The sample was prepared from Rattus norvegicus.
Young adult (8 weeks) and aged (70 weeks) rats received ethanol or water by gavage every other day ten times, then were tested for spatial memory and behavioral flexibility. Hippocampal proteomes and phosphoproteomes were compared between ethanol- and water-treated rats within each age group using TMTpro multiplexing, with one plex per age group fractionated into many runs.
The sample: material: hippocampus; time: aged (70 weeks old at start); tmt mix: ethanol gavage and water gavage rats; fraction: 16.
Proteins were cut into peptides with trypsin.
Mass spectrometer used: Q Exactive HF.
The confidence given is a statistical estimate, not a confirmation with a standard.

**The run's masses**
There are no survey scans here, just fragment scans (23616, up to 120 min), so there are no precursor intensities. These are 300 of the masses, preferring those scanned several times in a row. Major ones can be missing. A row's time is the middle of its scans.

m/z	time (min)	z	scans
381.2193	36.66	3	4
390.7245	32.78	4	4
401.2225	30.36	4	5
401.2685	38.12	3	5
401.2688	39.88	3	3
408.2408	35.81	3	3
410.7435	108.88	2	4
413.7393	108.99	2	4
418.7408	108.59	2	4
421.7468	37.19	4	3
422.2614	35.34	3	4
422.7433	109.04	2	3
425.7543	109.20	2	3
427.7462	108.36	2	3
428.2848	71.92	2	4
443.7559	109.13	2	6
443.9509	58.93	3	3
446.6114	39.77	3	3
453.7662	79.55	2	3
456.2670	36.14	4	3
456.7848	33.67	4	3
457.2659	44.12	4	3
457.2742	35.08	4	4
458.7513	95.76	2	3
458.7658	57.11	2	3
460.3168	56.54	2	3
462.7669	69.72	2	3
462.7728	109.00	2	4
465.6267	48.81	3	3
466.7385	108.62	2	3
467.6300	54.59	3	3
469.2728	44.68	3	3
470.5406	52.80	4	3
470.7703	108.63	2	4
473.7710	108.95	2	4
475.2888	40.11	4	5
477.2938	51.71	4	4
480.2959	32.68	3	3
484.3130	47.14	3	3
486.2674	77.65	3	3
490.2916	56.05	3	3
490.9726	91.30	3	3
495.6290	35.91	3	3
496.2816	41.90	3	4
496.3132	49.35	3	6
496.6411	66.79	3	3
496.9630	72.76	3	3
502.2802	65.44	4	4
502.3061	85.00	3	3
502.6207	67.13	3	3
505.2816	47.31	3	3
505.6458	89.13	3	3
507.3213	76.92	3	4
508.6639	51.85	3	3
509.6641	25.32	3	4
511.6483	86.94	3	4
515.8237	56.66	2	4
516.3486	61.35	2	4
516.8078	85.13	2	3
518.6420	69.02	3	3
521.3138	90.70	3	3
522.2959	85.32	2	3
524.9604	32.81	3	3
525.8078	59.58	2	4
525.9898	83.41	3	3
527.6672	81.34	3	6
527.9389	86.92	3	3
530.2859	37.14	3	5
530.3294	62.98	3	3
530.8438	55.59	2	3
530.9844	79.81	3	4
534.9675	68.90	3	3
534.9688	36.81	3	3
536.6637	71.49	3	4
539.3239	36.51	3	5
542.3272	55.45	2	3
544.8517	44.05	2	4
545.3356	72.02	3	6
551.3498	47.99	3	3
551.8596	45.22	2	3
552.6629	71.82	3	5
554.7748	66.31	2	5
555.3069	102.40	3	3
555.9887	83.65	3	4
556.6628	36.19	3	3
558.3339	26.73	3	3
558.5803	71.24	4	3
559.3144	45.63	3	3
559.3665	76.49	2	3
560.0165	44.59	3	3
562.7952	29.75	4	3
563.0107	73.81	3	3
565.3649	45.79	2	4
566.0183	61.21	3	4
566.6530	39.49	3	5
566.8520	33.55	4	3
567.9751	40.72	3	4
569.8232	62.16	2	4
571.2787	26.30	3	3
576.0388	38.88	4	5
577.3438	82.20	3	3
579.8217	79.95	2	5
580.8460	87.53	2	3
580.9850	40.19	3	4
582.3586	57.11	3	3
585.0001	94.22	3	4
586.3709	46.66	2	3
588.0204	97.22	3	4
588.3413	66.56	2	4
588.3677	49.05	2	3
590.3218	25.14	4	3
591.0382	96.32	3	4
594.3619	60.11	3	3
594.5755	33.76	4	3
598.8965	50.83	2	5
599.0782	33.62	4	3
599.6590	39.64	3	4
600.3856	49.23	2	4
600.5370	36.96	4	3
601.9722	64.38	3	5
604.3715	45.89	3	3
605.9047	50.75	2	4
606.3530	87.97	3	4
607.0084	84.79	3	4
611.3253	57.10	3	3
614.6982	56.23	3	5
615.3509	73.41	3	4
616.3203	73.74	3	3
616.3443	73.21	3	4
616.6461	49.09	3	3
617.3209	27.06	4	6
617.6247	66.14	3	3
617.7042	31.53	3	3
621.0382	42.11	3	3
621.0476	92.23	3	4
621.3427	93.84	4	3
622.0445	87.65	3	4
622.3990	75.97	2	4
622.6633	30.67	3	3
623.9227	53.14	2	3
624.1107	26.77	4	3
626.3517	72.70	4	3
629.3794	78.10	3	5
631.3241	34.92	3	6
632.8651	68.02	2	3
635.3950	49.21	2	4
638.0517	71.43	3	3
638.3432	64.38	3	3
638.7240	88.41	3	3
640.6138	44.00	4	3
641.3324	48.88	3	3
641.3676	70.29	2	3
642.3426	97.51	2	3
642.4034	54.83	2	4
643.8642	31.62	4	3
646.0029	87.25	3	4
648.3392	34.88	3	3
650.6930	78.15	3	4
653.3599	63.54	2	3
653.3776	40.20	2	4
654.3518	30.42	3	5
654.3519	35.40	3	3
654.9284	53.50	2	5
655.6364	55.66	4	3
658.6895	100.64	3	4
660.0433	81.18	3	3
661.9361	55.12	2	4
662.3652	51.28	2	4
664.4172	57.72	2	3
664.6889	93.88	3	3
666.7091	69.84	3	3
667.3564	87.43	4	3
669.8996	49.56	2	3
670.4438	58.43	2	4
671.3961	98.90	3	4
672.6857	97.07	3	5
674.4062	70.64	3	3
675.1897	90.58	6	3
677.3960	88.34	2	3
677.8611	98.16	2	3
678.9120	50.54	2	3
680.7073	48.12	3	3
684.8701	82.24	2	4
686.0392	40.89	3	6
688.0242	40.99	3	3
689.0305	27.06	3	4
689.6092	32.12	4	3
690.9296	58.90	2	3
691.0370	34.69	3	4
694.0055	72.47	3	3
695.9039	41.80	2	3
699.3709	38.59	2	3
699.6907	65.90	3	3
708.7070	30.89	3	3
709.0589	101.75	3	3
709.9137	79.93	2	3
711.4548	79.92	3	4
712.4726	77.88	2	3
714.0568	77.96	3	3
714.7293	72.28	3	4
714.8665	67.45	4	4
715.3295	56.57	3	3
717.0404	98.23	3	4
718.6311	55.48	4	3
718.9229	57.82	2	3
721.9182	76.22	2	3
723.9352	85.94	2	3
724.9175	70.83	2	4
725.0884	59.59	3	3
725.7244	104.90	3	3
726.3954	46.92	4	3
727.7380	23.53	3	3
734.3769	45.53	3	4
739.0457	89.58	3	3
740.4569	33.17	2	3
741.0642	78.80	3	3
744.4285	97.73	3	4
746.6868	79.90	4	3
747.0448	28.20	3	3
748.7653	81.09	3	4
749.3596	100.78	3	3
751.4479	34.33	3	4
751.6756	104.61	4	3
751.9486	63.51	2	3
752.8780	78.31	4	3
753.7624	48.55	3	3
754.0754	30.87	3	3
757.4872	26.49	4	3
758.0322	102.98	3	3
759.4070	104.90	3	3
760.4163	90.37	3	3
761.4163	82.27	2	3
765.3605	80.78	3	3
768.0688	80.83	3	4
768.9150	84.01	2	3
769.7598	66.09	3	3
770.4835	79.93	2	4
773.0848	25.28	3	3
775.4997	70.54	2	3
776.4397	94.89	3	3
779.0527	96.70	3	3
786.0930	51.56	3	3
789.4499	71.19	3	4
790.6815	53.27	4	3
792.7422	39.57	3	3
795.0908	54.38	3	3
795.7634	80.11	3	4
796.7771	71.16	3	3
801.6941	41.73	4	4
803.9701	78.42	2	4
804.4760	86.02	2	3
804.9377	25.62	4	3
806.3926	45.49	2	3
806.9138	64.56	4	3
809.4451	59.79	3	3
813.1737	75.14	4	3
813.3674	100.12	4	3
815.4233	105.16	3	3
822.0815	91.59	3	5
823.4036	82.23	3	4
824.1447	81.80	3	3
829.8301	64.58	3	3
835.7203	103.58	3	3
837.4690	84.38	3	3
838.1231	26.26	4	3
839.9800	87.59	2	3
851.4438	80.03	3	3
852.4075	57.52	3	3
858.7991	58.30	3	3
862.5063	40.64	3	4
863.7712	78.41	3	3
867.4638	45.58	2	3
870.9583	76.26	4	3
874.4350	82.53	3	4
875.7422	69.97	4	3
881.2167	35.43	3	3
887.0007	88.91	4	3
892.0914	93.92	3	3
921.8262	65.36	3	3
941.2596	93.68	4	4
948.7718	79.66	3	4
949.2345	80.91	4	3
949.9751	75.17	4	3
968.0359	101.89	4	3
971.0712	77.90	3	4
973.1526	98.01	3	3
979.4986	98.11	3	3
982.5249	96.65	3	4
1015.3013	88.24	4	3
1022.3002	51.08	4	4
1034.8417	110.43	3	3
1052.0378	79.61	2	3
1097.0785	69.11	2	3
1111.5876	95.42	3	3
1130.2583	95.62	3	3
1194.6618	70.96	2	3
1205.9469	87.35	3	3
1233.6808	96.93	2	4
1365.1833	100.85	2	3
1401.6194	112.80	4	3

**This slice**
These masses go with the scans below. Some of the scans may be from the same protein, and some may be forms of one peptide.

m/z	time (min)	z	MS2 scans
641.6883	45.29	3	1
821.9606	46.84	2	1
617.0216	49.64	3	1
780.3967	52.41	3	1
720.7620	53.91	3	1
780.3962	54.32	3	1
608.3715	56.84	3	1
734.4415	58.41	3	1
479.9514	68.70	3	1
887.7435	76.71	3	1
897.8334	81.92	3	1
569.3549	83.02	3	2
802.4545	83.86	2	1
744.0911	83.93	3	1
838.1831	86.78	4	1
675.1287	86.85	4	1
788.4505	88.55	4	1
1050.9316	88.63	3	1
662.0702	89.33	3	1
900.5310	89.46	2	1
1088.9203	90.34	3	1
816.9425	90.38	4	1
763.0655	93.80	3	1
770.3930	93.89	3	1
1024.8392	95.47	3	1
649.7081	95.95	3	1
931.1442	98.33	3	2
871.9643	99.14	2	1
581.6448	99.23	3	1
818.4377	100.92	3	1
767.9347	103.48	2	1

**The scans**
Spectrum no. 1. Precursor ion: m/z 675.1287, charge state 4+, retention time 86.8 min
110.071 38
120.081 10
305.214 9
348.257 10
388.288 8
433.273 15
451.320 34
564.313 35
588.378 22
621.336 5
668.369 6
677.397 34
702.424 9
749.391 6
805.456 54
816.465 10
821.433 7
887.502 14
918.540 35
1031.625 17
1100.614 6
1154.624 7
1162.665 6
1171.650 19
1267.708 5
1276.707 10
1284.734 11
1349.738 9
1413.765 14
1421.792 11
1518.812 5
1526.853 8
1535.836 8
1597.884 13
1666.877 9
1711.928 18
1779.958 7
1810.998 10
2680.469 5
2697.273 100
Top candidate: [TMTpro]-QMLQLLMNHLANVANNHK[TMTpro] (99%)
From: Rho GTPase-activating protein 26 (Arhgap26, A0A8I6APL5)
Matched peaks: 110.071: imm(H), 305.214: intact tag, 433.273: b1, 451.320: y1, 564.313: b2, 588.378: y2, 677.397: b3, 702.424: y3, 805.456: b4, 816.465: y4, 887.502: y5, 918.540: b5, 1031.625: b6, 1100.614: y7, 1154.624: y8-NH3, 1162.665: b7, 1171.650: y8, 1267.708: y9-NH3, 1276.707: b8, 1284.734: y9, 1413.765: b9, 1421.792: y10, 1518.812: y11-NH3, 1526.853: b10, 1535.836: y11, 1597.884: b11, 1666.877: y12, 1711.928: b12, 1779.958: y13, 1810.998: b13

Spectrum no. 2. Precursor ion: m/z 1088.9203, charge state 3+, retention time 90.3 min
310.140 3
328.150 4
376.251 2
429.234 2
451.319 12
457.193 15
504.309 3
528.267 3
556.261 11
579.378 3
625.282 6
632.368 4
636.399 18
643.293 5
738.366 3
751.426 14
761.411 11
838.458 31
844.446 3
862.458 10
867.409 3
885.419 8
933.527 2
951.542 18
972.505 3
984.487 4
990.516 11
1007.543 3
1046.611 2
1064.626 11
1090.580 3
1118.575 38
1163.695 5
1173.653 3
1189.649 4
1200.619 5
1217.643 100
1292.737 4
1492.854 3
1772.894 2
Top candidate: [TMTpro]-AQQETQQVPTEEVSLEVLLSDGQK[TMTpro] (99%)
From: Sorting nexin-17 (Snx17, Q6AYS6)
Matched peaks: 310.140: internal PTE-H2O, 328.150: internal PTE, 376.251: b1, 429.234: internal EVSL, 451.319: y1, 457.193: internal PTEE, 504.309: b2, 556.261: internal PTEEV, 579.378: y2, 632.368: b3, 636.399: y3, 643.293: internal PTEEVS, 751.426: y4, 761.411: b4, 838.458: y5, 844.446: b5-H2O, 862.458: b5, 933.527: y6-H2O, 951.542: y6, 972.505: b6-H2O, 990.516: b6, 1046.611: y7-H2O, 1064.626: y7, 1090.580: a7, 1118.575: b7, 1163.695: y8, 1189.649: a8, 1200.619: b8-NH3, 1217.643: b8, 1292.737: y9, 1492.854: y11, 1772.894: b13

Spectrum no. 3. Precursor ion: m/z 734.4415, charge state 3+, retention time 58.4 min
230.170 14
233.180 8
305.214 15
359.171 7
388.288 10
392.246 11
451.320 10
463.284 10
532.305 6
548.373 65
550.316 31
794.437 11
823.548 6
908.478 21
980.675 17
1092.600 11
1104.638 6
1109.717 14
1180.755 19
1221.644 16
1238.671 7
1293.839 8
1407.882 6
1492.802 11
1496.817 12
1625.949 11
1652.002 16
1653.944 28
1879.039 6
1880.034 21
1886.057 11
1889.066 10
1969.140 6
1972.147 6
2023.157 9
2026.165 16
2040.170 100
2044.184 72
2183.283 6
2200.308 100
Top candidate: [TMTpro]-SASPFNLAEK[TMTpro]PK[TMTpro] (99%)
From: Ecm29 proteasome adaptor and scaffold (Ecpas, A0A8I6A123)
Matched peaks: 305.214: intact tag, 359.171: internal PFN, 392.246: b1, 451.320: y1, 463.284: b2, 532.305: b3-H2O, 548.373: y2, 550.316: b3, 794.437: b5, 908.478: b6, 980.675: y3, 1092.600: b8, 1109.717: y4, 1180.755: y5, 1221.644: b9, 1293.839: y6, 1407.882: y7, 1625.949: a10, 1652.002: y9, 1653.944: b10

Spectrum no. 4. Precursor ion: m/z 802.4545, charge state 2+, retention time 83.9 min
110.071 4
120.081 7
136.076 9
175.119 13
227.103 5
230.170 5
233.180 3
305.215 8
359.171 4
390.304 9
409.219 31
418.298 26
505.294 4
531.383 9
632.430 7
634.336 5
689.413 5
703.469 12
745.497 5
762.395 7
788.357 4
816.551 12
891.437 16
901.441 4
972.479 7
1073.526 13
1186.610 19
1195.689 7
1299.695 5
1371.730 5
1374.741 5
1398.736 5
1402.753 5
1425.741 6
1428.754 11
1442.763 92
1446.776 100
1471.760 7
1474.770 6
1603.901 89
Top candidate: [TMTpro]-LITAIYTDYAR (99%)
From: WD repeat domain 11 (Wdr11, A0A8I6ACB1)
Matched peaks: 136.076: imm(Y), 175.119: y1, 305.215: intact tag, 390.304: a1, 409.219: y3, 418.298: b1, 531.383: b2, 632.430: b3, 703.469: b4, 788.357: y6, 816.551: b5, 901.441: y7, 972.479: y8, 1073.526: y9, 1186.610: y10, 1195.689: b8, 1603.901: parent

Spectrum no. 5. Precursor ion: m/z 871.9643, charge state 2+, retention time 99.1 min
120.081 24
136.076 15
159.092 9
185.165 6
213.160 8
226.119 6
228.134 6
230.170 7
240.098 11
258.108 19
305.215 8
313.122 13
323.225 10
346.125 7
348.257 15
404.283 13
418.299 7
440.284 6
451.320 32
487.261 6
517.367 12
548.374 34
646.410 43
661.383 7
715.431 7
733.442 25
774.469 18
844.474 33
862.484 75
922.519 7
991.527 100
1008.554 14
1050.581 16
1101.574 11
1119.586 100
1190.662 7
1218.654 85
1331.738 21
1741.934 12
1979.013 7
Top candidate: [TMTpro]-VLESEEQVLVMY (99%)
From: Cullin 2 (Cul2, D4A0H4)
Matched peaks: 136.076: imm(Y), 185.165: internal VL-CO, 213.160: internal VL, 228.134: internal QV, 240.098: internal EQ-H2O, 258.108: internal EQ, 305.215: intact tag, 313.122: y2, 346.125: internal ESE, 404.283: b1, 440.284: internal QVLV, 517.367: b2, 646.410: b3, 715.431: b4-H2O, 733.442: b4, 844.474: b5-H2O, 862.484: b5, 991.527: b6, 1101.574: b7-H2O, 1119.586: b7, 1190.662: a8, 1218.654: b8, 1331.738: b9

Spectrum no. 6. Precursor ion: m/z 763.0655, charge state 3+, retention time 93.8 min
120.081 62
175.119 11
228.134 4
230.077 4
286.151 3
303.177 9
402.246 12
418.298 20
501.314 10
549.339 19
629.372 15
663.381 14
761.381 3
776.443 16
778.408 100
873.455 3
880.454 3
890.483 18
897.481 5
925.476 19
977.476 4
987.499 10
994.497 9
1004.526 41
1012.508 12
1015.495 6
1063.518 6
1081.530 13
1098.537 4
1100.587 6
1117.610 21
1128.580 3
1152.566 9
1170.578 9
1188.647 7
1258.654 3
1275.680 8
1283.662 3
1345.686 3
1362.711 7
Top candidate: [TMTpro]-LMNDFSSALNNFQVVQR (99%)
From: Syntaxin-12 (Stx12, G3V7P1)
Matched peaks: 120.081: imm(F), 175.119: y1, 228.134: internal LN, 230.077: internal ND, 286.151: y2-NH3, 303.177: y2, 402.246: y3, 418.298: b1, 501.314: y4, 549.339: b2, 629.372: y5, 663.381: b3, 761.381: b4-NH3, 776.443: y6, 778.408: b4, 873.455: y7-NH3, 890.483: y7, 897.481: a5, 925.476: b5, 987.499: y8-NH3, 994.497: b6-H2O, 1004.526: y8, 1012.508: b6, 1081.530: b7-H2O, 1100.587: y9-NH3, 1117.610: y9, 1152.566: b8-H2O, 1170.578: b8, 1188.647: y10, 1258.654: y11-NH3, 1275.680: y11, 1283.662: b9, 1345.686: y12-NH3, 1362.711: y12

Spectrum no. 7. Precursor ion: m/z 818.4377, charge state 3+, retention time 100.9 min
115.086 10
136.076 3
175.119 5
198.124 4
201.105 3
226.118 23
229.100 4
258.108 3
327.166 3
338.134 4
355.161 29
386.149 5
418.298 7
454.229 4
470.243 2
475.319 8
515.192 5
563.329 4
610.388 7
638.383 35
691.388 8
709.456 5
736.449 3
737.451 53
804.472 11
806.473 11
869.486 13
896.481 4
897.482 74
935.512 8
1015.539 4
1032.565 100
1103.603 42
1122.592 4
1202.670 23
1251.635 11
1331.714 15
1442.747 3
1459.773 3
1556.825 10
Top candidate: [TMTpro]-LGYVC[Carbamidomethyl]PQEVAPMLQQFIR (99%)
From: Transportin 2 (Tnpo2, D3ZER6)
Matched peaks: 136.076: imm(Y), 175.119: y1, 198.124: internal PQ-CO, 201.105: internal PM-CO, 226.118: internal PQ, 229.100: internal PM, 258.108: internal QE, 355.161: internal PQE, 386.149: internal C[Carbamidomethyl]PQ, 418.298: b1, 454.229: internal PQEV, 470.243: internal PMLQ, 475.319: b2, 515.192: internal C[Carbamidomethyl]PQE, 563.329: y4, 610.388: a3, 638.383: b3, 691.388: y5, 709.456: a4, 737.451: b4, 804.472: y6, 869.486: a5, 897.482: b5, 935.512: y7, 1015.539: y8-NH3, 1032.565: y8, 1103.603: y9, 1122.592: b7, 1202.670: y10, 1251.635: b8, 1331.714: y11, 1442.747: y12-NH3, 1459.773: y12, 1556.825: y13

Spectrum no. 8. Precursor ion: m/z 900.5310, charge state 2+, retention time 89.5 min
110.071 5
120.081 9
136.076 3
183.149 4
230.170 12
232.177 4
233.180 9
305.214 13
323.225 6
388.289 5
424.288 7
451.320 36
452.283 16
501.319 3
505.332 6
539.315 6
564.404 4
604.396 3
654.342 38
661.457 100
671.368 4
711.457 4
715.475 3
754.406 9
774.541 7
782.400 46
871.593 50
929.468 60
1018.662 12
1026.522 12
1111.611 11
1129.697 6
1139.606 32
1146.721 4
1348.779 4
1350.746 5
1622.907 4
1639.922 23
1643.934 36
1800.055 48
Top candidate: [TMTpro]-FSDQFPLPLK[TMTpro] (99%)
From: a variant or close relative of Transportin 2 (Tnpo2, D3ZER6)
Matched peaks: 120.081: imm(F), 305.214: intact tag, 424.288: a1, 451.320: y1, 452.283: b1, 501.319: y6-NH3 2+, 539.315: b2, 564.404: y2, 654.342: b3, 661.457: y3, 754.406: a4, 774.541: y4, 782.400: b4, 871.593: y5, 929.468: b5, 1018.662: y6, 1026.522: b6, 1111.611: a7, 1129.697: y7-NH3, 1139.606: b7, 1146.721: y7, 1348.779: y9, 1800.055: parent

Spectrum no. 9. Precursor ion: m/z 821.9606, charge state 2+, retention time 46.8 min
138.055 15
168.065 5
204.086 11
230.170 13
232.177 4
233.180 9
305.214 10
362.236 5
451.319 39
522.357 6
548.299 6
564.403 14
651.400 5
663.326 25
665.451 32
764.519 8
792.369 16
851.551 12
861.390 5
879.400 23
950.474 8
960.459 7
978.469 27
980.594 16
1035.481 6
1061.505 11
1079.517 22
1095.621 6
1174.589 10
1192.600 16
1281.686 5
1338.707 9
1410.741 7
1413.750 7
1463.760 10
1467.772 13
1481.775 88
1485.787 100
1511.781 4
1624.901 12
Top candidate: [TMTpro]-GGEDESVTLK[TMTpro] (99%)
From: Rho GTPase-activating protein 26 (Arhgap26, A0A8I6APL5)
Matched peaks: 305.214: intact tag, 362.236: b1, 451.319: y1, 548.299: b3, 564.403: y2, 663.326: b4, 665.451: y3, 764.519: y4, 792.369: b5, 851.551: y5, 861.390: b6-H2O, 879.400: b6, 950.474: a7, 960.459: b7-H2O, 978.469: b7, 980.594: y6, 1061.505: b8-H2O, 1079.517: b8, 1095.621: y7, 1174.589: b9-H2O, 1192.600: b9, 1281.686: y9

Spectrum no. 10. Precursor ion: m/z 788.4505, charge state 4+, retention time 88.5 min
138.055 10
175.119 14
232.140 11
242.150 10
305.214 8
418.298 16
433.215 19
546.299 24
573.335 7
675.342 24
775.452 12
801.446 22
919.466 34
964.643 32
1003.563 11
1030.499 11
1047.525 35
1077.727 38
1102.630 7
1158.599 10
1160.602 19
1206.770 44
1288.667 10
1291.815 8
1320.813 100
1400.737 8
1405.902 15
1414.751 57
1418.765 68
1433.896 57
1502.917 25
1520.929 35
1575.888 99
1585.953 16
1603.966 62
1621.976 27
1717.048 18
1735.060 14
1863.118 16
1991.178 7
Top candidate: [TMTpro]-INK[TMTpro]IENISTLQQLQMLELGSNR (99%)
From: Protein phosphatase 1 regulatory subunit 7 (Ppp1r7, Q5HZV9)
Matched peaks: 175.119: y1, 242.150: internal LQ, 305.214: intact tag, 418.298: b1, 433.215: y4, 546.299: y5, 675.342: y6, 919.466: y8, 964.643: b3, 1030.499: y9-NH3, 1047.525: y9, 1077.727: b4, 1160.602: y10, 1206.770: b5, 1288.667: y11, 1320.813: b6, 1405.902: a7, 1433.896: b7, 1502.917: b8-H2O, 1520.929: b8, 1575.888: parent 2+, 1603.966: b9-H2O, 1621.976: b9, 1717.048: b10-H2O, 1735.060: b10, 1863.118: b11, 1991.178: b12

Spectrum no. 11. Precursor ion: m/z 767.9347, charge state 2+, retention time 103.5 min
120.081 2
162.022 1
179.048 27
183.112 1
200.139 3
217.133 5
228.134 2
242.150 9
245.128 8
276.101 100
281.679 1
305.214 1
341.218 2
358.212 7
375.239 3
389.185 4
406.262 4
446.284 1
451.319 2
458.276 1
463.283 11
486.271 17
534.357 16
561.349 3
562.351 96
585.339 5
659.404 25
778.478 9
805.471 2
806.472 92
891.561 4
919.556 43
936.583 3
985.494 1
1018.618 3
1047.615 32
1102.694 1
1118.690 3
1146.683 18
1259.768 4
Top candidate: [TMTpro]-TGVPFLQVIPC[Carbamidomethyl] (99%)
From: WD repeat domain 11 (Wdr11, A0A8I6ACB1)
Matched peaks: 120.081: imm(F), 179.048: y1, 200.139: internal QV-CO, 217.133: internal PF-CO, 228.134: internal QV, 242.150: internal LQ, 245.128: internal PF, 276.101: y2, 305.214: intact tag, 341.218: internal LQV, 358.212: internal PFL, 389.185: y3, 406.262: b1, 463.283: b2, 486.271: internal PFLQ, 534.357: a3, 562.351: b3, 585.339: internal PFLQV, 659.404: b4, 778.478: a5, 806.472: b5, 891.561: a6, 919.556: b6, 1047.615: b7, 1118.690: a8, 1146.683: b8, 1259.768: b9

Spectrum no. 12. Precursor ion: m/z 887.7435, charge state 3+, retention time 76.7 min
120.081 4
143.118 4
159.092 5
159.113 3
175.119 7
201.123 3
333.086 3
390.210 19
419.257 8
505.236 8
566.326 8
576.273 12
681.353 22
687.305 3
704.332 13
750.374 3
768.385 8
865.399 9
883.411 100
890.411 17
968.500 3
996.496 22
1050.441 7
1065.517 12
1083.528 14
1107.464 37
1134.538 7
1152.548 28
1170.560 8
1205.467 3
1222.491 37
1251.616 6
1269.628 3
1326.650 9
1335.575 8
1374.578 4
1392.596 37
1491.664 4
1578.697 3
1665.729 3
Top candidate: [TMTpro]-NFDSDISSVGIDGC[Carbamidomethyl]WQADSQR (99%)
From: Required for meiotic nuclear division 5 homolog A (Rmnd5a, A0ABK0M194)
Matched peaks: 120.081: imm(F), 159.092: imm(W), 175.119: y1, 201.123: internal IS, 333.086: internal DGC[Carbamidomethyl], 390.210: y3, 419.257: b1, 505.236: y4, 566.326: b2, 576.273: y5, 681.353: b3, 687.305: y6-NH3, 704.332: y6, 750.374: b4-H2O, 768.385: b4, 865.399: b5-H2O, 883.411: b5, 890.411: y7, 968.500: a6, 996.496: b6, 1050.441: y8, 1065.517: b7-H2O, 1083.528: b7, 1107.464: y9, 1152.548: b8-H2O, 1170.560: b8, 1205.467: y10-NH3, 1222.491: y10, 1251.616: b9-H2O, 1269.628: b9, 1326.650: b10, 1335.575: y11, 1374.578: y12-H2O, 1392.596: y12, 1491.664: y13, 1578.697: y14, 1665.729: y15

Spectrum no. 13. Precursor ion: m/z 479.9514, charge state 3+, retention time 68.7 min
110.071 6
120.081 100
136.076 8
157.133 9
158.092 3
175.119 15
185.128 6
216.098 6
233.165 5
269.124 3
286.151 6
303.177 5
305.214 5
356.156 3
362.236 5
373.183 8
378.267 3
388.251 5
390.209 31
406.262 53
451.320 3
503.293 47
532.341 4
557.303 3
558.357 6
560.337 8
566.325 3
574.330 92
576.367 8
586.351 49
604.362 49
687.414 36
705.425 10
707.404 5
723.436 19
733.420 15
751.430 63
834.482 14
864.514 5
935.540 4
Top candidate: [TMTpro]-TPTFLALSQR (99%)
From: NACHT and WD repeat domain containing 2 (Nwd2, A0A0G2JZT1)
Matched peaks: 120.081: imm(F), 157.133: internal LA-CO, 158.092: y1-NH3, 175.119: y1, 185.128: internal LA, 216.098: internal SQ, 286.151: y2-NH3, 303.177: y2, 305.214: intact tag, 373.183: y3-NH3, 378.267: a1, 390.209: y3, 406.262: b1, 503.293: y4, 557.303: y5-NH3, 574.330: y5, 576.367: a3, 586.351: b3-H2O, 604.362: b3, 687.414: y6, 723.436: a4, 733.420: b4-H2O, 751.430: b4, 834.482: y7, 864.514: b5

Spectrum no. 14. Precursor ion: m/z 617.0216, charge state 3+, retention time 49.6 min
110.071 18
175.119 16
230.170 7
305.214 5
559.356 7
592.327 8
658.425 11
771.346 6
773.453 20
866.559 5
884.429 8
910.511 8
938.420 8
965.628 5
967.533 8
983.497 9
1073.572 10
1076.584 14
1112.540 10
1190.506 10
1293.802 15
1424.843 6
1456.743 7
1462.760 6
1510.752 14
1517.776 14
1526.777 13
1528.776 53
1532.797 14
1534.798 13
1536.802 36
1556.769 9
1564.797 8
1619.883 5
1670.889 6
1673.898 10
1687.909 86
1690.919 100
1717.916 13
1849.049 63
Top candidate: unknown
A peptide near this m/z would explain some peaks: [TMTpro]-ATDC[Carbamidomethyl]EGHDVASLLR/3 at m/z 616.65, with 175.119: y1, 559.356: y5, 592.327: b3, 658.425: y6, 773.453: y7, 910.511: y8, 938.420: b6, 967.533: y9, 1190.506: b8

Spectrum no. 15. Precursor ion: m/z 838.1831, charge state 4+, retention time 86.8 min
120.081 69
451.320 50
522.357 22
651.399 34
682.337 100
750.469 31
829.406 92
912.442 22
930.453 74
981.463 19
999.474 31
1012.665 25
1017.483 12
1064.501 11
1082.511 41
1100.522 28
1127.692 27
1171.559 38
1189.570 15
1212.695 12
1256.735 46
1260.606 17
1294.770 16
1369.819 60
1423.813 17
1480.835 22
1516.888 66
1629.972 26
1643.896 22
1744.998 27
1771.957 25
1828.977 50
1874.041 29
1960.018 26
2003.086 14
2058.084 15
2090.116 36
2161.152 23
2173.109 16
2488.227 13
Top candidate: [TMTpro]-DFDFTSTAASEEDLFLEDEK[TMTpro]K[TMTpro] (99%)
From: Cysteine protease (Atg4c, F1M3M0)
Matched peaks: 120.081: imm(F), 451.320: y1, 682.337: b3, 829.406: b4, 912.442: b5-H2O, 930.453: b5, 999.474: b6-H2O, 1012.665: y3, 1017.483: b6, 1100.522: b7-H2O, 1127.692: y4, 1171.559: b8-H2O, 1189.570: b8, 1256.735: y5, 1260.606: b9, 1369.819: y6, 1516.888: y7, 1629.972: y8, 1744.998: y9, 1874.041: y10, 2003.086: y11, 2090.116: y12, 2161.152: y13

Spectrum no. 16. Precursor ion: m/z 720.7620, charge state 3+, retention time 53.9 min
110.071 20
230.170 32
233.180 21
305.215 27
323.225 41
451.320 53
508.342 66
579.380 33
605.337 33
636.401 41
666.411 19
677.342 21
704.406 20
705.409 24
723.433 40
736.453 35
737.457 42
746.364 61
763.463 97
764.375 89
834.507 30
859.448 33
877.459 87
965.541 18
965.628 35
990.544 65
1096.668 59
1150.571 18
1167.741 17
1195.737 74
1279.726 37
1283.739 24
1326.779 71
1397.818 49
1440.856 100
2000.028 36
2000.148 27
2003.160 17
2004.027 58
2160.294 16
Top candidate: [TMTpro]-K[TMTpro]VEMVMAPSQK[TMTpro] (99%)
From: Kinectin 1 (Ktn1, A0A8I6A4W2)
Matched peaks: 305.215: intact tag, 451.320: y1, 579.380: y2, 666.411: y3, 763.463: y4, 834.507: y5, 965.541: y6, 965.628: b3, 1096.668: b4, 1167.741: a5, 1195.737: b5, 1326.779: b6, 1397.818: b7

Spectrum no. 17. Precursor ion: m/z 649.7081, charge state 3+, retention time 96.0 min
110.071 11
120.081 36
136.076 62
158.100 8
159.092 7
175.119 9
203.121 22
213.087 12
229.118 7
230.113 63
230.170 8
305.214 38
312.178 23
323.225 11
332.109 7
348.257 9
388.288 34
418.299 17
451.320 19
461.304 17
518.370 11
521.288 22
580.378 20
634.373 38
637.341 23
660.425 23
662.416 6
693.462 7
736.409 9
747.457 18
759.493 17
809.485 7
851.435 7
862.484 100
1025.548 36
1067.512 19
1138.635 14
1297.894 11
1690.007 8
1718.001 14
Top candidate: [TMTpro]-SEILDYLFK[TMTpro]PN (99%)
From: Galactocerebrosidase (Galc, G3V6H1)
Matched peaks: 120.081: imm(F), 136.076: imm(Y), 213.087: y2-NH3, 229.118: internal LD, 230.113: y2, 305.214: intact tag, 521.288: b2, 580.378: internal FK[TMTpro], 634.373: b3, 662.416: y3, 693.462: internal LFK[TMTpro], 747.457: b4, 809.485: y4, 862.484: b5, 1025.548: b6, 1138.635: b7, 1690.007: a9, 1718.001: b9

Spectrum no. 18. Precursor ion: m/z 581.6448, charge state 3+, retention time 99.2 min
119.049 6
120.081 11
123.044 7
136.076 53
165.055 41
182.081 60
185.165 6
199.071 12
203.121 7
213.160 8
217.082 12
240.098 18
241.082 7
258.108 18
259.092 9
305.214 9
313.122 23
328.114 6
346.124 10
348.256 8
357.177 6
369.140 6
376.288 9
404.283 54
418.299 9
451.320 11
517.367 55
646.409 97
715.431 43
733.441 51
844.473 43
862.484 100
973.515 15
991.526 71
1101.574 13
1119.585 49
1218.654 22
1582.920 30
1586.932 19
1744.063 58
The same neutral mass as scan 5, at another charge and at about the same time. The peaks in common include that scan's b2, b3, b4, b5, b6, b7, b8 and y2.
Top candidate: [TMTpro]-VLESEEQVLVMY (99%)
From: Cullin 2 (Cul2, D4A0H4)
Matched peaks: 136.076: imm(Y), 182.081: y1, 185.165: internal VL-CO, 199.071: internal ES-H2O, 213.160: internal VL, 217.082: internal ES, 240.098: internal EQ-H2O, 241.082: internal EE-H2O, 258.108: internal EQ, 259.092: internal EE, 305.214: intact tag, 313.122: y2, 328.114: internal ESE-H2O, 346.124: internal ESE, 357.177: internal EQV, 376.288: a1, 404.283: b1, 517.367: b2, 646.409: b3, 715.431: b4-H2O, 733.441: b4, 844.473: b5-H2O, 862.484: b5, 973.515: b6-H2O, 991.526: b6, 1101.574: b7-H2O, 1119.585: b7, 1218.654: b8

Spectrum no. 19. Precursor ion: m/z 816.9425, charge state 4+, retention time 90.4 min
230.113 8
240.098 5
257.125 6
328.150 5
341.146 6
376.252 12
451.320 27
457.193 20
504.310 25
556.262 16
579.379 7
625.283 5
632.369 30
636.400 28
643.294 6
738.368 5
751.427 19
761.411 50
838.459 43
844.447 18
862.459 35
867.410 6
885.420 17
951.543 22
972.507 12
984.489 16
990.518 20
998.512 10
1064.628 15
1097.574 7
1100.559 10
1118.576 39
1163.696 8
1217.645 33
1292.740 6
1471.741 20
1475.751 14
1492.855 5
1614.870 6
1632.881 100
The same neutral mass as scan 2, at another charge and at about the same time. Recurring here: that scan's y3, y4, y5, y6, y7, y8, y9 and y11.
Top candidate: [TMTpro]-AQQETQQVPTEEVSLEVLLSDGQK[TMTpro] (99%)
From: Sorting nexin-17 (Snx17, Q6AYS6)
Matched peaks: 230.113: internal TQ, 257.125: internal QQ, 328.150: internal PTE, 376.252: b1, 451.320: y1, 457.193: internal PTEE, 504.310: b2, 556.262: internal PTEEV, 579.379: y2, 632.369: b3, 636.400: y3, 643.294: internal PTEEVS, 751.427: y4, 761.411: b4, 838.459: y5, 844.447: b5-H2O, 862.459: b5, 951.543: y6, 972.507: b6-H2O, 990.518: b6, 1064.628: y7, 1100.559: b7-H2O, 1118.576: b7, 1163.696: y8, 1217.645: b8, 1292.740: y9, 1492.855: y11, 1632.881: parent 2+

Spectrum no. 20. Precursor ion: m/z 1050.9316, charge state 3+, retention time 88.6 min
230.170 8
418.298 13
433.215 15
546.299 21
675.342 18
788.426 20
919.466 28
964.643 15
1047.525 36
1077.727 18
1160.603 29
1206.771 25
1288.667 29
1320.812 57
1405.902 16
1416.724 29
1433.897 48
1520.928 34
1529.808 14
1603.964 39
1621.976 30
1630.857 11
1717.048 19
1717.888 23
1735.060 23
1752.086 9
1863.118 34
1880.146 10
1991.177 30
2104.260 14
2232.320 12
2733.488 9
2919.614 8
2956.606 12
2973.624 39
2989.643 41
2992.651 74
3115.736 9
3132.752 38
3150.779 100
Same neutral mass as scan 10, at another charge and at about the same time. Recurring here: that scan's b12, y4, y5, y6, y8, y9, y10 and y11.
Top candidate: [TMTpro]-INK[TMTpro]IENISTLQQLQMLELGSNR (99%)
From: Protein phosphatase 1 regulatory subunit 7 (Ppp1r7, Q5HZV9)
Matched peaks: 418.298: b1, 433.215: y4, 546.299: y5, 675.342: y6, 788.426: y7, 919.466: y8, 964.643: b3, 1047.525: y9, 1077.727: b4, 1160.603: y10, 1206.771: b5, 1288.667: y11, 1320.812: b6, 1405.902: a7, 1416.724: y12, 1433.897: b7, 1520.928: b8, 1529.808: y13, 1603.964: b9-H2O, 1621.976: b9, 1630.857: y14, 1717.048: b10-H2O, 1717.888: y15, 1735.060: b10, 1863.118: b11, 1991.177: b12, 2104.260: b13, 2232.320: b14, 2733.488: y21, 3150.779: parent

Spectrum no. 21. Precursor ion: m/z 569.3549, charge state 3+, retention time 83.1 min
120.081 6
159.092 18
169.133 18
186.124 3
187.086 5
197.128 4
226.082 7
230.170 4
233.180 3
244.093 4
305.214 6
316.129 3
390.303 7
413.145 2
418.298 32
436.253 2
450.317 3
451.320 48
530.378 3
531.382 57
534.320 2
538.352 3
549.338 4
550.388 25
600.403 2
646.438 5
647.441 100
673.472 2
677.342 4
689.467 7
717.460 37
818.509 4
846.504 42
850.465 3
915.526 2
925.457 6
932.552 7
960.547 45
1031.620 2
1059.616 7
Top candidate: [TMTpro]-ILWENVPVK[TMTpro] (99%)
From: Galactocerebrosidase (Galc, G3V6H1)
Matched peaks: 159.092: imm(W), 169.133: internal VP-CO, 197.128: internal VP, 226.082: internal EN-H2O, 244.093: internal EN, 305.214: intact tag, 316.129: internal WE, 390.303: a1, 418.298: b1, 451.320: y1, 531.382: b2, 550.388: y2, 647.441: y3, 689.467: a3, 717.460: b3, 818.509: a4, 846.504: b4, 932.552: a5, 960.547: b5, 1031.620: a6, 1059.616: b6

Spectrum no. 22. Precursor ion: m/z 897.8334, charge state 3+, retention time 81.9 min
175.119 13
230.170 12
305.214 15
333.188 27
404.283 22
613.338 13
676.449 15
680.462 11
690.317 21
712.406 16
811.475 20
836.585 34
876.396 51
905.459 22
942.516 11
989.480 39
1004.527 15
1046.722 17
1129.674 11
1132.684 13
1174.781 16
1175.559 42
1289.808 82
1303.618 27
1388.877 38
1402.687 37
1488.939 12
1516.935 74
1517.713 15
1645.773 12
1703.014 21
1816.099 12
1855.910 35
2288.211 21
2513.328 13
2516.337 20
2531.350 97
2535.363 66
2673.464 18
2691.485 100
Top candidate: [TMTpro]-VK[TMTpro]PIQDVQWLWNQDASR (99%)
From: WD repeat domain 11 (Wdr11, A0A8I6ACB1)
Matched peaks: 175.119: y1, 305.214: intact tag, 333.188: y3, 404.283: b1, 690.317: y6, 836.585: b2, 876.396: y7, 989.480: y8, 1046.722: b4, 1174.781: b5, 1175.559: y9, 1289.808: b6, 1303.618: y10, 1388.877: b7, 1402.687: y11, 1488.939: a8, 1516.935: b8, 1517.713: y12, 1645.773: y13, 1703.014: b9, 1816.099: b10, 1855.910: y15, 2288.211: y16, 2691.485: parent

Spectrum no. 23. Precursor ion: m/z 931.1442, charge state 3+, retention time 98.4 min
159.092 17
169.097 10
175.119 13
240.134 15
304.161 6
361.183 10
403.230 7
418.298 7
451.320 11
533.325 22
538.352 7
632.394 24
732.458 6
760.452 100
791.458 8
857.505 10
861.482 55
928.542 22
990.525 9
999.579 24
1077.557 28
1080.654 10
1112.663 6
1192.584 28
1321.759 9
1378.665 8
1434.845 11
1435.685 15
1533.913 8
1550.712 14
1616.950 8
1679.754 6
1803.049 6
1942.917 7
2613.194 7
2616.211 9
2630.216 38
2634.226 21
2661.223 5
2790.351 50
Top candidate: [TMTpro]-LDVQPAALEDGWDSEPFTLVER (99%)
From: Cytosolic non-specific dipeptidase (Cndp2, Q6Q0N1)
Matched peaks: 159.092: imm(W), 169.097: internal PA, 175.119: y1, 240.134: internal PAA, 304.161: y2, 403.230: y3, 418.298: b1, 533.325: b2, 632.394: b3, 732.458: a4, 760.452: b4, 857.505: b5, 861.482: y7, 928.542: b6, 990.525: y8, 999.579: b7, 1077.557: y9, 1112.663: b8, 1192.584: y10, 1378.665: y11, 1435.685: y12, 1550.712: y13, 1679.754: y14

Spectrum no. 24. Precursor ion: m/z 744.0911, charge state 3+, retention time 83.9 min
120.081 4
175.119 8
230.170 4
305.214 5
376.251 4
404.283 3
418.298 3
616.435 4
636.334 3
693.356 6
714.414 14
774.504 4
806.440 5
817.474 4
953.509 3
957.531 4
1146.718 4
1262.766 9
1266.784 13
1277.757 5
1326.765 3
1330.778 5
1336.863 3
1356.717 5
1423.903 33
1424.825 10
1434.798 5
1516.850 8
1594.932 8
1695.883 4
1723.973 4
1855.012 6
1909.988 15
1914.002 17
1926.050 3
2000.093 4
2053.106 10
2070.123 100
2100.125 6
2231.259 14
Top candidate: [TMTpro]-AMEGIFMK[TMTpro]PSELLR (99%)
From: Stromal cell derived factor 2 (Sdf2, D4A4H5)
Matched peaks: 120.081: imm(F), 175.119: y1, 305.214: intact tag, 376.251: b1, 636.334: b3, 693.356: b4, 714.414: y6, 806.440: b5, 953.509: b6, 1146.718: y7, 1277.757: y8, 1424.825: y9, 1516.850: b8, 1594.932: y11, 1723.973: y12, 1855.012: y13, 1926.050: b12-NH3

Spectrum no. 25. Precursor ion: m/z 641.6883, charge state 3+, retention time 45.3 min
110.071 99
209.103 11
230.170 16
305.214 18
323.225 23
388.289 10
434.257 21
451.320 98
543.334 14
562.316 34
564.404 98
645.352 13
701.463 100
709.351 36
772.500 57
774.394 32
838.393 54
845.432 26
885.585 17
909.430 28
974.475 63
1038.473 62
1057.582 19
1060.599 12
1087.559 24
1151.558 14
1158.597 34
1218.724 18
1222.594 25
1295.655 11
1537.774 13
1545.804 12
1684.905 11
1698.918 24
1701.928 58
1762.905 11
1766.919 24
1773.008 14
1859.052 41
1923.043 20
Top candidate: [TMTpro]-EQM[Oxidation]EAEIAHLK[TMTpro] (99%)
From: Kinectin 1 (Ktn1, A0A8I6A4W2)
Matched peaks: 110.071: imm(H), 209.103: internal AH, 305.214: intact tag, 434.257: b1, 451.320: y1, 543.334: y7 2+, 562.316: b2, 564.404: y2, 645.352: b3-CH4SO, 701.463: y3, 709.351: b3, 772.500: y4, 774.394: b4-CH4SO, 838.393: b4, 845.432: b5-CH4SO, 885.585: y5, 909.430: b5, 974.475: b6-CH4SO, 1038.473: b6, 1087.559: b7-CH4SO, 1151.558: b7, 1158.597: b8-CH4SO, 1222.594: b8, 1295.655: b9-CH4SO, 1923.043: parent

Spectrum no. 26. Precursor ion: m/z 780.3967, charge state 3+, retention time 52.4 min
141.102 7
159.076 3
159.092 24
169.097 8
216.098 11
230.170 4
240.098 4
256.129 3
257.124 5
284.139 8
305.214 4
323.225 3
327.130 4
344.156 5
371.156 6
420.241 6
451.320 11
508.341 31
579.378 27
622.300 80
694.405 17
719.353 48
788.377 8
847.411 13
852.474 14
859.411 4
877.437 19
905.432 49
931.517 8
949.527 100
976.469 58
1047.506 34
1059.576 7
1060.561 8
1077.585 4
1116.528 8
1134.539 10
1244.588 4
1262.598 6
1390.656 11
Top candidate: [TMTpro]-N[Deamidated]SDPWAASQQPASDAGK[TMTpro] (99%)
From: Epsin-2 (Epn2, Q9Z1Z3)
Matched peaks: 141.102: internal PA-CO, 159.076: internal AS, 159.092: imm(W), 169.097: internal PA, 216.098: internal SQ, 256.129: internal PAS, 257.124: internal QQ, 284.139: internal PW, 305.214: intact tag, 344.156: internal SQQ, 371.156: internal PASD, 420.241: b1, 451.320: y1, 508.341: y2, 579.378: y3, 622.300: b3, 694.405: y4, 719.353: b4, 852.474: y6, 877.437: a5, 905.432: b5, 931.517: y7-H2O, 949.527: y7, 976.469: b6, 1047.506: b7, 1059.576: y8-H2O, 1060.561: y8-NH3, 1077.585: y8, 1116.528: b8-H2O, 1134.539: b8, 1244.588: b9-H2O, 1262.598: b9, 1390.656: b10

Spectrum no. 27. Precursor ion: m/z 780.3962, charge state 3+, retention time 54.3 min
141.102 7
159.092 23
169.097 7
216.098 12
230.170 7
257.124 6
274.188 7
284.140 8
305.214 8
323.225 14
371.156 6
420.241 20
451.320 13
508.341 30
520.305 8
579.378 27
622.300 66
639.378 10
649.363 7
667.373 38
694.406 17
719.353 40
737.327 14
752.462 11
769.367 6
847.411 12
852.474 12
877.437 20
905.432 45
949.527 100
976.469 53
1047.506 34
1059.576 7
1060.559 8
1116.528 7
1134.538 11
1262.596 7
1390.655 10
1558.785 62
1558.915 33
Same precursor as scan 26, but 2 min later. The peaks in common include that scan's b9, b10, y1, y2, y3, y4, y6 and y7.
Top candidate: [TMTpro]-N[Deamidated]SDPWAASQQPASDAGK[TMTpro] (99%)
From: Epsin-2 (Epn2, Q9Z1Z3)
Matched peaks: 141.102: internal PA-CO, 159.092: imm(W), 169.097: internal PA, 216.098: internal SQ, 257.124: internal QQ, 284.140: internal PW, 305.214: intact tag, 371.156: internal PASD, 420.241: b1, 451.320: y1, 508.341: y2, 579.378: y3, 622.300: b3, 694.406: y4, 719.353: b4, 852.474: y6, 877.437: a5, 905.432: b5, 949.527: y7, 976.469: b6, 1047.506: b7, 1059.576: y8-H2O, 1060.559: y8-NH3, 1116.528: b8-H2O, 1134.538: b8, 1262.596: b9, 1390.655: b10

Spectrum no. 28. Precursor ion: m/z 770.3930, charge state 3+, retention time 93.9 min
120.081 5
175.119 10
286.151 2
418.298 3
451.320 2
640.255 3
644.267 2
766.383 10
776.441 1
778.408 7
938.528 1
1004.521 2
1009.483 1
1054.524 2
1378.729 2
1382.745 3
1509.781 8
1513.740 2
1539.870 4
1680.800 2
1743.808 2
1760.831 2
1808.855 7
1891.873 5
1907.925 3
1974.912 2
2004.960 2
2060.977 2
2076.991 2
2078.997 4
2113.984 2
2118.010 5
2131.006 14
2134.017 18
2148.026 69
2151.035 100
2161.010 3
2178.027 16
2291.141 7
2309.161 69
Top candidate: [TMTpro]-LMNDFSSALNNFQVVQR with a sodium ion in place of a proton (+21.982 Da) (unlocalised) (40%)
From: Syntaxin-12 (Stx12, G3V7P1), if the peptide is right
Matched peaks: 120.081: imm(F), 175.119: y1, 286.151: y2-NH3, 418.298: b1, 776.441: y6, 1004.521: y8, 1509.781: y13, 1680.800: b12, 1743.808: y15-NH3, 1760.831: y15, 1808.855: b13, 1891.873: y16, 1907.925: b14, 2118.010: b16-NH3, 2309.161: parent

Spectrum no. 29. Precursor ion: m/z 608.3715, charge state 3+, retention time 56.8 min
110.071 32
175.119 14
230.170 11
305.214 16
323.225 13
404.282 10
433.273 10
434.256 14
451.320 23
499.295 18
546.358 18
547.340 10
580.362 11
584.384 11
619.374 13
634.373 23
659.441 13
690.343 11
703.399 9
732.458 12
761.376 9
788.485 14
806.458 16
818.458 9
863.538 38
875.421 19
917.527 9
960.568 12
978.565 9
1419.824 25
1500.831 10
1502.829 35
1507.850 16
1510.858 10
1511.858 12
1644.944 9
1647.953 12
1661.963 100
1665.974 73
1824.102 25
Top candidate: [TMTpro]-VGSALLDAANK[TMTpro]R (99%)
From: Cadherin EGF LAG seven-pass G-type receptor 2 (Celsr2, A6HV01)
Matched peaks: 175.119: y1, 305.214: intact tag, 404.282: b1, 619.374: b4, 732.458: b5, 863.538: y5, 960.568: b7, 978.565: y6, 1419.824: y11

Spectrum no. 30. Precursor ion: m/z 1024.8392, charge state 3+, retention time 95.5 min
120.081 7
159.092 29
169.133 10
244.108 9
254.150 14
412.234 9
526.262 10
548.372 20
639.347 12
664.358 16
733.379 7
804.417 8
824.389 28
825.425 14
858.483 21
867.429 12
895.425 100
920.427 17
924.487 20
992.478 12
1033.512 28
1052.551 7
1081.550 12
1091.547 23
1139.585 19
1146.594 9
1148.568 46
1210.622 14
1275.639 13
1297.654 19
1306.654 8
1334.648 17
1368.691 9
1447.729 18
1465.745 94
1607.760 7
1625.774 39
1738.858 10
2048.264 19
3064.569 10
Top candidate: [TMTpro]-GSSGAC[Carbamidomethyl]APVGWLC[Carbamidomethyl]PASASNLWLYTSR (99%)
From: Cadherin EGF LAG seven-pass G-type receptor 2 (Celsr2, A6HV01)
Matched peaks: 159.092: imm(W), 244.108: internal GW, 254.150: internal PVG, 526.262: y4, 639.347: y5, 664.358: b5, 733.379: y13 2+, 824.389: b6, 825.425: y6, 867.429: a7, 895.425: b7, 992.478: b8, 1052.551: y8, 1091.547: b9, 1139.585: y9, 1148.568: b10, 1210.622: y10, 1297.654: y11, 1306.654: a11, 1334.648: b11, 1368.691: y12, 1447.729: b12, 1465.745: y13, 1607.760: b13, 1625.774: y14, 1738.858: y15

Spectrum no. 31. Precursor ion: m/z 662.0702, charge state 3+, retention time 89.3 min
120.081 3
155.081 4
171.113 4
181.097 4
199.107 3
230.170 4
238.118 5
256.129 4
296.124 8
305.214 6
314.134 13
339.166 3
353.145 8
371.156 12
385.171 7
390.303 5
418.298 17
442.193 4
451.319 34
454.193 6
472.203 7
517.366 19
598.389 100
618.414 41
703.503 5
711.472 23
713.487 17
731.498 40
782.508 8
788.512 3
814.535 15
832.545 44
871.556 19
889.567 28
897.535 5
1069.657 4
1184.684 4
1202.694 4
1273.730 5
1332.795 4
Top candidate: [TMTpro]-IVTITGPTDAIFK[TMTpro] (99%)
From: Poly(rC) binding protein 3 (Pcbp3, A0ABK0LBV7)
Matched peaks: 120.081: imm(F), 155.081: internal GP, 171.113: internal PT-CO, 181.097: internal PT-H2O, 199.107: internal PT, 238.118: internal TGP-H2O, 256.129: internal TGP, 296.124: internal PTD-H2O, 305.214: intact tag, 314.134: internal PTD, 371.156: internal GPTD, 385.171: internal PTDA, 390.303: a1, 418.298: b1, 451.319: y1, 517.366: b2, 598.389: y2, 618.414: b3, 703.503: a4, 711.472: y3, 713.487: b4-H2O, 731.498: b4, 782.508: y4, 814.535: b5-H2O, 832.545: b5, 871.556: b6-H2O, 889.567: b6, 897.535: y5, 1069.657: b8-H2O, 1184.684: b9-H2O, 1202.694: b9, 1273.730: b10

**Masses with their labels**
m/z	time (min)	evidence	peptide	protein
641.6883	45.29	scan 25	[TMTpro]-EQM[Oxidation]EAEIAHLK[TMTpro]	Ktn1
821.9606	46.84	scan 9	[TMTpro]-GGEDESVTLK[TMTpro]	Arhgap26
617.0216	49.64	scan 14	unknown	-
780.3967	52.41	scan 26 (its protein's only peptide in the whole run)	[TMTpro]-N[Deamidated]SDPWAASQQPASDAGK[TMTpro]	Epn2 (rests on one peptide)
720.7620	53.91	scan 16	[TMTpro]-K[TMTpro]VEMVMAPSQK[TMTpro]	Ktn1
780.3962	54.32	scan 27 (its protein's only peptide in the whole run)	[TMTpro]-N[Deamidated]SDPWAASQQPASDAGK[TMTpro]	Epn2 (rests on one peptide)
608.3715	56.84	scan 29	[TMTpro]-VGSALLDAANK[TMTpro]R	Celsr2
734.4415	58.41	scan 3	[TMTpro]-SASPFNLAEK[TMTpro]PK[TMTpro]	Ecpas
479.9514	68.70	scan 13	[TMTpro]-TPTFLALSQR	Nwd2
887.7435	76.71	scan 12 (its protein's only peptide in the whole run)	[TMTpro]-NFDSDISSVGIDGC[Carbamidomethyl]WQADSQR	Rmnd5a (rests on one peptide)
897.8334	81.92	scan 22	[TMTpro]-VK[TMTpro]PIQDVQWLWNQDASR	Wdr11
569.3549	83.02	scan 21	[TMTpro]-ILWENVPVK[TMTpro]	Galc
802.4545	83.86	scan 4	[TMTpro]-LITAIYTDYAR	Wdr11
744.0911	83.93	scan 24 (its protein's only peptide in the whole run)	[TMTpro]-AMEGIFMK[TMTpro]PSELLR	Sdf2 (rests on one peptide)
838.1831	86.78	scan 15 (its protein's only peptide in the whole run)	[TMTpro]-DFDFTSTAASEEDLFLEDEK[TMTpro]K[TMTpro]	Atg4c (rests on one peptide)
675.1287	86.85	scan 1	[TMTpro]-QMLQLLMNHLANVANNHK[TMTpro]	Arhgap26
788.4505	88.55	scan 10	[TMTpro]-INK[TMTpro]IENISTLQQLQMLELGSNR	Ppp1r7
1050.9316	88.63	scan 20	[TMTpro]-INK[TMTpro]IENISTLQQLQMLELGSNR	Ppp1r7
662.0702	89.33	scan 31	[TMTpro]-IVTITGPTDAIFK[TMTpro]	Pcbp3
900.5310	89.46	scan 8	[TMTpro]-FSDQFPLPLK[TMTpro]	a variant or close relative of Tnpo2
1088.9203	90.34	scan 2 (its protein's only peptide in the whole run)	[TMTpro]-AQQETQQVPTEEVSLEVLLSDGQK[TMTpro]	Snx17 (rests on one peptide)
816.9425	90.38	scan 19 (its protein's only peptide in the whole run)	[TMTpro]-AQQETQQVPTEEVSLEVLLSDGQK[TMTpro]	Snx17 (rests on one peptide)
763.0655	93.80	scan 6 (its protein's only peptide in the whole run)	[TMTpro]-LMNDFSSALNNFQVVQR	Stx12 (rests on one peptide)
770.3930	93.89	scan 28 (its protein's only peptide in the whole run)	[TMTpro]-LMNDFSSALNNFQVVQR, carrying a sodium ion in place of a proton (+21.982 Da) at an undetermined site (only a guess)	Stx12, if the peptide is right (rests on one peptide)
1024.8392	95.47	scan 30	[TMTpro]-GSSGAC[Carbamidomethyl]APVGWLC[Carbamidomethyl]PASASNLWLYTSR	Celsr2
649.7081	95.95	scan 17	[TMTpro]-SEILDYLFK[TMTpro]PN	Galc
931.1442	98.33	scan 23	[TMTpro]-LDVQPAALEDGWDSEPFTLVER	Cndp2
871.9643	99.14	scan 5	[TMTpro]-VLESEEQVLVMY	Cul2
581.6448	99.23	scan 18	[TMTpro]-VLESEEQVLVMY	Cul2
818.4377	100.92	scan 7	[TMTpro]-LGYVC[Carbamidomethyl]PQEVAPMLQQFIR	Tnpo2
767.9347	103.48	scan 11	[TMTpro]-TGVPFLQVIPC[Carbamidomethyl]	Wdr11

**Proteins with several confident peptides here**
- Scans 1 and 9: 2 peptides of Rho GTPase-activating protein 26 (Arhgap26, A0A8I6APL5). These scans cover residues 311-320 and 502-519 of its 814 residues.
- Scans 4, 11 and 22: 3 peptides of WD repeat domain 11 (Wdr11, A0A8I6ACB1). These scans cover residues 113-129, 287-297 and 1175-1185 of its 1224 residues.
- Scans 7 and 8: 2 peptides of Transportin 2 (Tnpo2, D3ZER6) or of its close relatives.
- Scans 16 and 25: 2 peptides of Kinectin 1 (Ktn1, A0A8I6A4W2). These scans cover residues 180-190 and 415-425 of its 1325 residues.
- Scans 17 and 21: 2 peptides of Galactocerebrosidase (Galc, G3V6H1). These scans cover residues 80-90 and 658-666 of its 694 residues.
- Scans 29 and 30: 2 peptides of Cadherin EGF LAG seven-pass G-type receptor 2 (Celsr2, A6HV01). These scans cover residues 46-71 and 2111-2122 of its 2919 residues.